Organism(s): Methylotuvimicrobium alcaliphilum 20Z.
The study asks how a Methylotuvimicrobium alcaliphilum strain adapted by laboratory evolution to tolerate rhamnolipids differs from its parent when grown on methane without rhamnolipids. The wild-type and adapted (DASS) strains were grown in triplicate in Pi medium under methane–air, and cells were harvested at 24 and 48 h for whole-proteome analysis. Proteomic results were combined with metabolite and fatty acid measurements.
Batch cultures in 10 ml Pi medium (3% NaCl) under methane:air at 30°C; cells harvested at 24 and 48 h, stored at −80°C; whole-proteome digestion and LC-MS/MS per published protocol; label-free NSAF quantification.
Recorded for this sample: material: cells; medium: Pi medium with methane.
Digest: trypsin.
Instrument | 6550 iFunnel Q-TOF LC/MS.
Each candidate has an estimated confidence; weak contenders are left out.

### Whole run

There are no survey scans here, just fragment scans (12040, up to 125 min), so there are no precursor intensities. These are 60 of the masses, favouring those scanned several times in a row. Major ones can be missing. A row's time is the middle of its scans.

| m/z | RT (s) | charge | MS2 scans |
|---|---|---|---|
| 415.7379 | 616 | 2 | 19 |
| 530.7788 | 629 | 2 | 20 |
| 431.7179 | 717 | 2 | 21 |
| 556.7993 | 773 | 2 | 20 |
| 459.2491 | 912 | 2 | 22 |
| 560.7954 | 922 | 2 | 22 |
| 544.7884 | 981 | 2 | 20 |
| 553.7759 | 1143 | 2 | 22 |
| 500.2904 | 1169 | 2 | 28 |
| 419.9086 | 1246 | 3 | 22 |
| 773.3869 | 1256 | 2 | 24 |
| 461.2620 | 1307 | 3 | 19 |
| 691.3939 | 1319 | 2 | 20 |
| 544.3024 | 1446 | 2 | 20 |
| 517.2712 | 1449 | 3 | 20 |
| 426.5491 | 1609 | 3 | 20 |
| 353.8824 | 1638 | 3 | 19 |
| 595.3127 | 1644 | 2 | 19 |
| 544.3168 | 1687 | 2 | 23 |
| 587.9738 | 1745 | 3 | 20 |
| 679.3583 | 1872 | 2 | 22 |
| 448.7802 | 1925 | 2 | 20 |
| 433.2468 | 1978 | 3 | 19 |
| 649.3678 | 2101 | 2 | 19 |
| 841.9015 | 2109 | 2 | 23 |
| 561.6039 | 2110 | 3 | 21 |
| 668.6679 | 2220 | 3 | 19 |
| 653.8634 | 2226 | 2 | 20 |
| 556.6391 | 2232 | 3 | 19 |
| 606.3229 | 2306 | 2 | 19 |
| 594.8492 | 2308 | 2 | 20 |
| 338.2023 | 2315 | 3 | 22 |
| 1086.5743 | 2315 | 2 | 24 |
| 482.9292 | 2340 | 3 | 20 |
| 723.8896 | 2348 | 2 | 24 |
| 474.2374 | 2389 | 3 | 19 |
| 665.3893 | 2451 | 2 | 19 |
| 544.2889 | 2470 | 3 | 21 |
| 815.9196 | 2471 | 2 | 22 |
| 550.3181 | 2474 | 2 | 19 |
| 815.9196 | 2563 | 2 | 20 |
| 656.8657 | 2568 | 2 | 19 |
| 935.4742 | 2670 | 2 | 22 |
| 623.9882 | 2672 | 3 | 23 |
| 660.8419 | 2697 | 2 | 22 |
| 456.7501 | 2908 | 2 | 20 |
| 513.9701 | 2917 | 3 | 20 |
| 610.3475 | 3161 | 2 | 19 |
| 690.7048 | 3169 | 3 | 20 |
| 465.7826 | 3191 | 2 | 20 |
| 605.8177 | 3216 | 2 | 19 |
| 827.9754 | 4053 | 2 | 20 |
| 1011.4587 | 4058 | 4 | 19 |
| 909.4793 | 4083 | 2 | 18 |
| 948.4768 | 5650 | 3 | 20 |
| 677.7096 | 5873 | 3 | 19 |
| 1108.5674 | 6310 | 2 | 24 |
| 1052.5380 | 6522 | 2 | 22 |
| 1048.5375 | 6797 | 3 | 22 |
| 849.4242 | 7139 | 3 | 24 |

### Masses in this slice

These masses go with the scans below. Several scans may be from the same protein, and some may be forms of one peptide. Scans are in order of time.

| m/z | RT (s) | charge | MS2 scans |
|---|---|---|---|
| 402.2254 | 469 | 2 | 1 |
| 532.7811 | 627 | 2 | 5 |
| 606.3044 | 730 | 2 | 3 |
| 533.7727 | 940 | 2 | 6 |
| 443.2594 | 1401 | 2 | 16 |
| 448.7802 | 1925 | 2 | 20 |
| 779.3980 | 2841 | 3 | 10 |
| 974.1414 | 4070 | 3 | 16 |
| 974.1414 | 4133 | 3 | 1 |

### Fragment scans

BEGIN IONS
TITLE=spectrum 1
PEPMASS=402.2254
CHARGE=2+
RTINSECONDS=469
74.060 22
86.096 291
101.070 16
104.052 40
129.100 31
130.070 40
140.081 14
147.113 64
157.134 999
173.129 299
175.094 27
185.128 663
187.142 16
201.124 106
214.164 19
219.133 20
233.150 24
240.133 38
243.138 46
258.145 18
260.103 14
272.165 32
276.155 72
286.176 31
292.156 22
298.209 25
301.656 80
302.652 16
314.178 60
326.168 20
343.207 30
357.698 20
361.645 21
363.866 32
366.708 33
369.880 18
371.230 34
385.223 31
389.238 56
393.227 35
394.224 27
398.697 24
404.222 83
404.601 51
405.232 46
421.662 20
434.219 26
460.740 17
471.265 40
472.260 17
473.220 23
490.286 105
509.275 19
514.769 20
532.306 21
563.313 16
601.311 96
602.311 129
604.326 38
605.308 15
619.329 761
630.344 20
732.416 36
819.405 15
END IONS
Sequence: ALETLEK
Certainty: 0.99
From: Transaldolase (tal, G4T0K0)
Labelled peaks: 147.113 = y1+, 276.155 = y2+, 389.238 = y3+, 490.286 = y4+, 619.329 = y5+, 732.416 = y6+, 366.708 = y6++, 185.128 = b2+, 258.145 = y2-H2O+, 371.230 = y3-H2O+, 301.656 = y5-NH3++, 157.134 = a2+, 286.176 = a3+, 393.227 = prec-H2O++, 473.220 = int(ETLE), 74.060 = imm(T), 86.096 = imm(L/I)

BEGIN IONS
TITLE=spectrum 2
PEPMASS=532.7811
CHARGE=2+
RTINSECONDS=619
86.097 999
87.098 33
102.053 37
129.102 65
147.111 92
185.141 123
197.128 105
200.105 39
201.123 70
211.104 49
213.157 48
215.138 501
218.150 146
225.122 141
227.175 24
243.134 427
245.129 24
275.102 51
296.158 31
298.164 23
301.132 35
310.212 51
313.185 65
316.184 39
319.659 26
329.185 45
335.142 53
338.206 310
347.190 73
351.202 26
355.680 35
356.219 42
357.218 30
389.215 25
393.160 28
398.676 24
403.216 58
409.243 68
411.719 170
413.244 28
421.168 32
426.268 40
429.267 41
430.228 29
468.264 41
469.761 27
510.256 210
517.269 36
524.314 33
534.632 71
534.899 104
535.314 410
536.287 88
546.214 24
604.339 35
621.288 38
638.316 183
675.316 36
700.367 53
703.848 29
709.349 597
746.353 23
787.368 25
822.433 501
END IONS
Sequence: EIIAQYEAK
Certainty: 0.99
From: Transaldolase (tal, G4T0K0)
Labelled peaks: 147.111 = y1+, 218.150 = y2+, 347.190 = y3+, 510.256 = y4+, 638.316 = y5+, 319.659 = y5++, 709.349 = y6+, 822.433 = y7+, 411.719 = y7++, 468.264 = y8++, 243.134 = b2+, 356.219 = b3+, 129.102 = y1-H2O+, 201.123 = y2-NH3+, 329.185 = y3-H2O+, 621.288 = y5-NH3+, 225.122 = b2-H2O+, 338.206 = b3-H2O+, 409.243 = b4-H2O+, 700.367 = b6-H2O+, 102.053 = a1+, 215.138 = a2+, 227.175 = int(II), 313.185 = int(IAQ), 421.168 = int(QYE), 426.268 = int(IIAQ), 86.097 = imm(L/I)

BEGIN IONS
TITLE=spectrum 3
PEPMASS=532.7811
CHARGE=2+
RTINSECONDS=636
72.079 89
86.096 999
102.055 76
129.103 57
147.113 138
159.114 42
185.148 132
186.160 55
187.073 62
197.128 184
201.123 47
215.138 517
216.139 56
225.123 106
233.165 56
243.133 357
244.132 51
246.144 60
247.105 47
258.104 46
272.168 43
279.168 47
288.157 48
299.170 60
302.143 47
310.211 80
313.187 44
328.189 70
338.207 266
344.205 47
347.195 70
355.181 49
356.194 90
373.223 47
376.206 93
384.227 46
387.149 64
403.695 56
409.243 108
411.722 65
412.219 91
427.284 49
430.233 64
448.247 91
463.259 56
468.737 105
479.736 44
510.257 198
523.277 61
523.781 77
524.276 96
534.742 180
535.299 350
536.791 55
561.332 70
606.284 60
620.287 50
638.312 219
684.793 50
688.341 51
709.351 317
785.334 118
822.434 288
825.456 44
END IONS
The same precursor as scan 2 and at about the same time. Shared peaks include scan 2's b2+, y1+, y3+, y4+, y5+, y6+, y7+ and y7++.
Sequence: EIIAQYEAK
Certainty: 0.99
From: Transaldolase (tal, G4T0K0)
Labelled peaks: 147.113 = y1+, 347.195 = y3+, 510.257 = y4+, 638.312 = y5+, 709.351 = y6+, 355.181 = y6++, 822.434 = y7+, 411.722 = y7++, 243.133 = b2+, 129.103 = y1-H2O+, 201.123 = y2-NH3+, 225.123 = b2-H2O+, 338.207 = b3-H2O+, 409.243 = b4-H2O+, 102.055 = a1+, 215.138 = a2+, 523.781 = prec-H2O++, 524.276 = prec-NH3++, 313.187 = int(IAQ), 86.096 = imm(L/I), 216.139 = a2+ isotope

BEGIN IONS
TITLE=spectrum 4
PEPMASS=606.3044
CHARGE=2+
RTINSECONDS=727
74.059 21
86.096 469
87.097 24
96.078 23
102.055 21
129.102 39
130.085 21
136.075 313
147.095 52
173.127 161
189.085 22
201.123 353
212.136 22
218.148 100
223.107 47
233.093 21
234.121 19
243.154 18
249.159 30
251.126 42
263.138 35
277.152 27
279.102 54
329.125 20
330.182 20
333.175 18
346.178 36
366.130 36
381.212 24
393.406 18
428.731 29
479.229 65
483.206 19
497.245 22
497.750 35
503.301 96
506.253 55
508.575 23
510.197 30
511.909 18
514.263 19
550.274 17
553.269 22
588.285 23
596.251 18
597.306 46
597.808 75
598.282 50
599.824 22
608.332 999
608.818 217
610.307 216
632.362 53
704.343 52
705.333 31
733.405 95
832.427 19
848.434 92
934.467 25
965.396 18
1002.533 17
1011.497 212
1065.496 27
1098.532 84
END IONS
Sequence: LSYDTEATIAK
Certainty: 0.90
From: Transaldolase (tal, G4T0K0)
Labelled peaks: 218.148 = y2+, 632.362 = y6+, 733.405 = y7+, 848.434 = y8+, 1011.497 = y9+, 506.253 = y9++, 1098.532 = y10+, 201.123 = b2+, 1065.496 = b10+, 129.102 = y1-H2O+, 130.085 = y1-NH3+, 243.154 = y5-H2O++, 497.245 = y9-H2O++, 346.178 = b3-H2O+, 173.127 = a2+, 597.306 = prec-H2O++, 597.808 = prec-NH3++, 366.130 = int(SYD), 74.059 = imm(T), 86.096 = imm(L/I), 102.055 = imm(E), 136.075 = imm(Y)

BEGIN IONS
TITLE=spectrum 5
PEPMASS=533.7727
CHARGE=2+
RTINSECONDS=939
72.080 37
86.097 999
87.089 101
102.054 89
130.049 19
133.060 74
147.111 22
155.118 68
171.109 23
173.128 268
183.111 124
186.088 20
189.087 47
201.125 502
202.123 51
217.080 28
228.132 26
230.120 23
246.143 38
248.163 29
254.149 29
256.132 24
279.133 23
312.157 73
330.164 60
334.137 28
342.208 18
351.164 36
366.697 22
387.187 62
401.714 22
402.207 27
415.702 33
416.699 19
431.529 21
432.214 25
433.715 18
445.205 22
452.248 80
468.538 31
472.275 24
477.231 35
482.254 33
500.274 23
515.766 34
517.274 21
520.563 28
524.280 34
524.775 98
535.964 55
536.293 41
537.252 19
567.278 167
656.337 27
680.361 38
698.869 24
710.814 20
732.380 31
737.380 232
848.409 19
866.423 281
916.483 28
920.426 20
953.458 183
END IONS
Sequence: LSEGIDGFTK
Certainty: 0.99
From: Transaldolase (tal, G4T0K0)
Labelled peaks: 147.111 = y1+, 248.163 = y2+, 452.248 = y4+, 567.278 = y5+, 680.361 = y6+, 737.380 = y7+, 866.423 = y8+, 433.715 = y8++, 953.458 = y9+, 477.231 = y9++, 201.125 = b2+, 330.164 = b3+, 387.187 = b4+, 500.274 = b5+, 920.426 = b9+, 848.409 = y8-H2O+, 183.111 = b2-H2O+, 312.157 = b3-H2O+, 482.254 = b5-H2O+, 173.128 = a2+, 472.275 = a5+, 524.775 = prec-H2O++, 189.087 = int(SE-CO), 217.080 = int(SE), 86.097 = imm(L/I), 102.054 = imm(E)

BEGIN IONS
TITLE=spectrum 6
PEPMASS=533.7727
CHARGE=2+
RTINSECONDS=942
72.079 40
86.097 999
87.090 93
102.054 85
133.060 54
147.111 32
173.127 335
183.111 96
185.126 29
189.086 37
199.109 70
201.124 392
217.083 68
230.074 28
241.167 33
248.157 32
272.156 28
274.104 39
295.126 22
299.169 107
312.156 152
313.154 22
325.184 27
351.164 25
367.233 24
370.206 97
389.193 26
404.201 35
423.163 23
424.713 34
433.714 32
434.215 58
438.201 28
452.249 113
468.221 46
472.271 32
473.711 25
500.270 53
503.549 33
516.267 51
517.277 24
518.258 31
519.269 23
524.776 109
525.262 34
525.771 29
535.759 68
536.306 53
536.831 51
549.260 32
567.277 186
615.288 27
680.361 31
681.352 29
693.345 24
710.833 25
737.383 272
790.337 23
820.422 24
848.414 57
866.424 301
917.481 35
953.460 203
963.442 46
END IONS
The same precursor as scan 5 and at about the same time. The peaks in common include that scan's y2+, y4+, y5+, y6+, y7+, y8+, y8++ and y9+.
Sequence: LSEGIDGFTK
Certainty: 0.99
From: Transaldolase (tal, G4T0K0)
Labelled peaks: 147.111 = y1+, 248.157 = y2+, 452.249 = y4+, 567.277 = y5+, 680.361 = y6+, 737.383 = y7+, 866.424 = y8+, 433.714 = y8++, 953.460 = y9+, 201.124 = b2+, 500.270 = b5+, 615.288 = b6+, 549.260 = y5-H2O+, 848.414 = y8-H2O+, 424.713 = y8-H2O++, 468.221 = y9-H2O++, 183.111 = b2-H2O+, 312.156 = b3-H2O+, 173.127 = a2+, 524.776 = prec-H2O++, 525.262 = prec-NH3++, 189.086 = int(SE-CO), 217.083 = int(SE), 274.104 = int(SEG), 86.097 = imm(L/I), 102.054 = imm(E)

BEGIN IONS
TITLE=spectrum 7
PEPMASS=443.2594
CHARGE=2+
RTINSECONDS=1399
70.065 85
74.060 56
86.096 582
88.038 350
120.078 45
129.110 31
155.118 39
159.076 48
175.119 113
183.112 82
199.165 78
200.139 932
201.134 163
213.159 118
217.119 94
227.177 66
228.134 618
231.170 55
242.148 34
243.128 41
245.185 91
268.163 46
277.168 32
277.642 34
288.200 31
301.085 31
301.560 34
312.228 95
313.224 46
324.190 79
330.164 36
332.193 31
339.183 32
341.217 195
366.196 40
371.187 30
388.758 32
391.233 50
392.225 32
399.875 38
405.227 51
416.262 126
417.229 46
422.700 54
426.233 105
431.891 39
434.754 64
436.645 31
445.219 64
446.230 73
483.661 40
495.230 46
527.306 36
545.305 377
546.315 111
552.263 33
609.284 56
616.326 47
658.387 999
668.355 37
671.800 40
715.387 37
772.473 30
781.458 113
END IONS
Sequence: NLLEQLR
Certainty: 0.95
From: Transaldolase (tal, G4T0K0)
Labelled peaks: 175.119 = y1+, 288.200 = y2+, 416.262 = y3+, 545.305 = y4+, 658.387 = y5+, 228.134 = b2+, 341.217 = b3+, 324.190 = b3-NH3+, 200.139 = a2+, 313.224 = a3+, 434.754 = prec-NH3++, 227.177 = int(LL), 242.148 = int(QL), 86.096 = imm(L/I)

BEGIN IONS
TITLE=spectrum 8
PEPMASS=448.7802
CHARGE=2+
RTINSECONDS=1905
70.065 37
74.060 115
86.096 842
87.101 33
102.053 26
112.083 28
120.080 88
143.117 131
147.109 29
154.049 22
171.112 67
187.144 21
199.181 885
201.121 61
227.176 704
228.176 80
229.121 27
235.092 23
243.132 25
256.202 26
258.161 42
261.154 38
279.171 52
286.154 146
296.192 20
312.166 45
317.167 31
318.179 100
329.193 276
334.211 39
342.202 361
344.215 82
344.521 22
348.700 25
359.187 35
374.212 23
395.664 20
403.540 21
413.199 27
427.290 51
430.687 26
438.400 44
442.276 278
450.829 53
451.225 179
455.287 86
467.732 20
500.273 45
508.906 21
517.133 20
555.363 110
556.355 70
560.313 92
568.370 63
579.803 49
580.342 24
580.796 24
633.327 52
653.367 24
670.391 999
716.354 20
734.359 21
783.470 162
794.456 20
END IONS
Sequence: ILDIIPGR
Certainty: 0.99
From: Transaldolase (tal, G4T0K0)
Labelled peaks: 329.193 = y3+, 442.276 = y4+, 555.363 = y5+, 670.391 = y6+, 783.470 = y7+, 227.176 = b2+, 342.202 = b3+, 455.287 = b4+, 568.370 = b5+, 312.166 = y3-NH3+, 653.367 = y6-NH3+, 199.181 = a2+, 427.290 = a4+, 70.065 = imm(P), 86.096 = imm(L/I), 87.101 = imm(L/I) isotope

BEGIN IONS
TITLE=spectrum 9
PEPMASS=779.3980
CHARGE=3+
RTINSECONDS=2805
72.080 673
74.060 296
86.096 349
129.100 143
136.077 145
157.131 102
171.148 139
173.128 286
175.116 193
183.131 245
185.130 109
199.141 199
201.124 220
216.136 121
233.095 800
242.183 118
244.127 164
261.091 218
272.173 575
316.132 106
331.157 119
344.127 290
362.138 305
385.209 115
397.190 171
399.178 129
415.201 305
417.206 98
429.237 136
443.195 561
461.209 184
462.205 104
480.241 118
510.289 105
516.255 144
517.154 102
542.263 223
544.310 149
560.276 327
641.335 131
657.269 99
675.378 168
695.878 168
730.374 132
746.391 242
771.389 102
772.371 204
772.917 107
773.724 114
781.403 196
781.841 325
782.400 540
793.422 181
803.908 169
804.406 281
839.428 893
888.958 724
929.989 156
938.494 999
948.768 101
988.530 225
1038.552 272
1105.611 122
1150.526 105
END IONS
Sequence: EMTVVVADTGDLQAIETYKPR
Certainty: 0.99
From: Transaldolase (tal, G4T0K0)
Labelled peaks: 175.116 = y1+, 272.173 = y2+, 793.422 = y6+, 1105.611 = y9+, 695.878 = y12++, 746.391 = y13++, 803.908 = y14++, 839.428 = y15++, 888.958 = y16++, 938.494 = y17++, 1038.552 = y19++, 261.091 = b2+, 362.138 = b3+, 461.209 = b4+, 560.276 = b5+, 730.374 = b7+, 929.989 = y17-NH3++, 344.127 = b3-H2O+, 443.195 = b4-H2O+, 542.263 = b5-H2O+, 641.335 = b6-H2O+, 233.095 = a2+, 773.724 = prec-NH3+++, 173.128 = int(TV-CO), 185.130 = int(AI), 201.124 = int(TV), 385.209 = int(VVAD), 72.080 = imm(V), 74.060 = imm(T), 86.096 = imm(L/I), 136.077 = imm(Y), 804.406 = y14++ isotope

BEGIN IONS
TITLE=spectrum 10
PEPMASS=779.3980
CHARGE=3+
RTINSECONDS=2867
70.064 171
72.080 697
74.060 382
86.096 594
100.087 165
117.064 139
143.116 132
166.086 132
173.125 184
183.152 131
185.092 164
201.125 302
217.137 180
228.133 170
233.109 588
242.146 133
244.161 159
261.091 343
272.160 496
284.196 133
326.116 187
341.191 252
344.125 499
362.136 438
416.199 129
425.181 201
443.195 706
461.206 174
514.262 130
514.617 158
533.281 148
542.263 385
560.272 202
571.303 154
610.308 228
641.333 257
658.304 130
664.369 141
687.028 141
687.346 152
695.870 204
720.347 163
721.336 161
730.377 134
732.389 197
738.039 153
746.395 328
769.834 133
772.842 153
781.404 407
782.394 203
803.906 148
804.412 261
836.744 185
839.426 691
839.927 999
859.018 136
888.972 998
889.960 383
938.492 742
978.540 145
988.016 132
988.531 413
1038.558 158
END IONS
The same precursor as scan 9. Shared peaks include scan 9's b7+, y12++, y13++, y14++, y15++, y16++, y17++ and y19++.
Sequence: EMTVVVADTGDLQAIETYKPR
Certainty: 0.90
From: Transaldolase (tal, G4T0K0)
Labelled peaks: 664.369 = y5+, 695.870 = y12++, 746.395 = y13++, 803.906 = y14++, 839.426 = y15++, 888.972 = y16++, 938.492 = y17++, 988.016 = y18++, 1038.558 = y19++, 261.091 = b2+, 362.136 = b3+, 461.206 = b4+, 560.272 = b5+, 730.377 = b7+, 687.346 = y12-NH3++, 344.125 = b3-H2O+, 443.195 = b4-H2O+, 542.263 = b5-H2O+, 641.333 = b6-H2O+, 70.064 = imm(P), 72.080 = imm(V), 74.060 = imm(T), 86.096 = imm(L/I), 804.412 = y14++ isotope, 839.927 = y15++ isotope

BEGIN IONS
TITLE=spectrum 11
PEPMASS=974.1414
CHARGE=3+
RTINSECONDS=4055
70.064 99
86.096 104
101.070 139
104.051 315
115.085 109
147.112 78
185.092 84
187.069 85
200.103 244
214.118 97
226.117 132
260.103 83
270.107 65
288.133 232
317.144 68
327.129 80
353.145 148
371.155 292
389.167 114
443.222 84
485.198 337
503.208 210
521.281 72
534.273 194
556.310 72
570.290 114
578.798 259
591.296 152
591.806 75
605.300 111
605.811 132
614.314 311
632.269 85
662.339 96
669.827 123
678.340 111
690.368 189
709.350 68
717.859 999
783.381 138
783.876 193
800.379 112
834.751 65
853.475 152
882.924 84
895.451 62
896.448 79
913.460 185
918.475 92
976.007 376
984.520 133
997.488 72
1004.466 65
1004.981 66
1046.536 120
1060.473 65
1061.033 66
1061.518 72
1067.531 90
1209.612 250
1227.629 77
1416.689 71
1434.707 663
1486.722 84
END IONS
Sequence: DATTNPSLITAAAQMPQYQDIVDDTLK
Certainty: 0.99
From: Transaldolase (tal, G4T0K0)
Labelled peaks: 147.112 = y1+, 591.296 = y5+, 690.368 = y6+, 918.475 = y8+, 1046.536 = y9+, 1209.612 = y10+, 605.300 = y10++, 1434.707 = y12+, 717.859 = y12++, 783.381 = y13++, 882.924 = y15++, 1061.033 = y19++, 187.069 = b2+, 389.167 = b4+, 503.208 = b5+, 800.379 = b8+, 913.460 = b9+, 1227.629 = b13+, 1486.722 = b15+, 1416.689 = y12-H2O+, 709.350 = y12-NH3++, 270.107 = b3-H2O+, 371.155 = b4-H2O+, 485.198 = b5-H2O+, 895.451 = b9-H2O+, 896.448 = b9-NH3+, 997.488 = b10-NH3+, 1067.531 = b11-H2O+, 185.092 = int(PS), 200.103 = int(AQ), 214.118 = int(AAA), 226.117 = int(PQ), 317.144 = int(TTN), 632.269 = int(PQYQD), 70.064 = imm(P), 86.096 = imm(L/I), 101.070 = imm(Q), 104.051 = imm(M), 783.876 = y13++ isotope

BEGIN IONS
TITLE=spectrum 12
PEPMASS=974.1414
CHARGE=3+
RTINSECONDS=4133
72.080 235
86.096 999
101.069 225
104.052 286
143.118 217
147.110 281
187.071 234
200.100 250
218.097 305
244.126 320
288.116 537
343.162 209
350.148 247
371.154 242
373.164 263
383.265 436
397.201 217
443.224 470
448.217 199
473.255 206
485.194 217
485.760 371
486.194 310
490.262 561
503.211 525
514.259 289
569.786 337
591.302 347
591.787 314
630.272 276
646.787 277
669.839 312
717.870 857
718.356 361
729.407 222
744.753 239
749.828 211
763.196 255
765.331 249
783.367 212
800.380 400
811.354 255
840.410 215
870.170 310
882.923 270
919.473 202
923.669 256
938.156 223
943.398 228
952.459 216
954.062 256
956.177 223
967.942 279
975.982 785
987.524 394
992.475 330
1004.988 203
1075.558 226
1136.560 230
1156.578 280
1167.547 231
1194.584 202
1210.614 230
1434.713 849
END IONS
The same precursor as scan 11. Recurring here: that scan's b5+, b8+, y1+, y5+, y12+, y12++, y13++ and y15++.
Sequence: DATTNPSLITAAAQMPQYQDIVDDTLK
Certainty: 0.90
From: Transaldolase (tal, G4T0K0)
Labelled peaks: 147.110 = y1+, 591.302 = y5+, 1434.713 = y12+, 717.870 = y12++, 783.367 = y13++, 882.923 = y15++, 187.071 = b2+, 288.116 = b3+, 503.211 = b5+, 800.380 = b8+, 1156.578 = b12+, 371.154 = b4-H2O+, 485.194 = b5-H2O+, 1210.614 = b13-NH3+, 72.080 = imm(V), 86.096 = imm(L/I), 101.069 = imm(Q), 104.052 = imm(M)

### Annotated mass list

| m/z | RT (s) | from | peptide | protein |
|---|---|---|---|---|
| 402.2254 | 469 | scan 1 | ALETLEK | tal |
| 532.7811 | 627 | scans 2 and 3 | EIIAQYEAK | tal |
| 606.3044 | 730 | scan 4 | LSYDTEATIAK | tal |
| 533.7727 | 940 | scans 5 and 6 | LSEGIDGFTK | tal |
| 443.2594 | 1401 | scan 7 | NLLEQLR | tal |
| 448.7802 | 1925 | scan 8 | ILDIIPGR | tal |
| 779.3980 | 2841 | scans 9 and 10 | EMTVVVADTGDLQAIETYKPR | tal |
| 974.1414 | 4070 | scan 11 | DATTNPSLITAAAQMPQYQDIVDDTLK | tal |
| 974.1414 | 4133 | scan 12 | DATTNPSLITAAAQMPQYQDIVDDTLK | tal |

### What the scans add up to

- Scans 1, 2, 3, 4, 5, 6, 7, 8, 9, 10, 11 and 12: 8 peptides of Transaldolase (tal, G4T0K0). These scans cover residues 4-58, 89-96, 105-115, 118-126 and 301-317 of its 328 residues.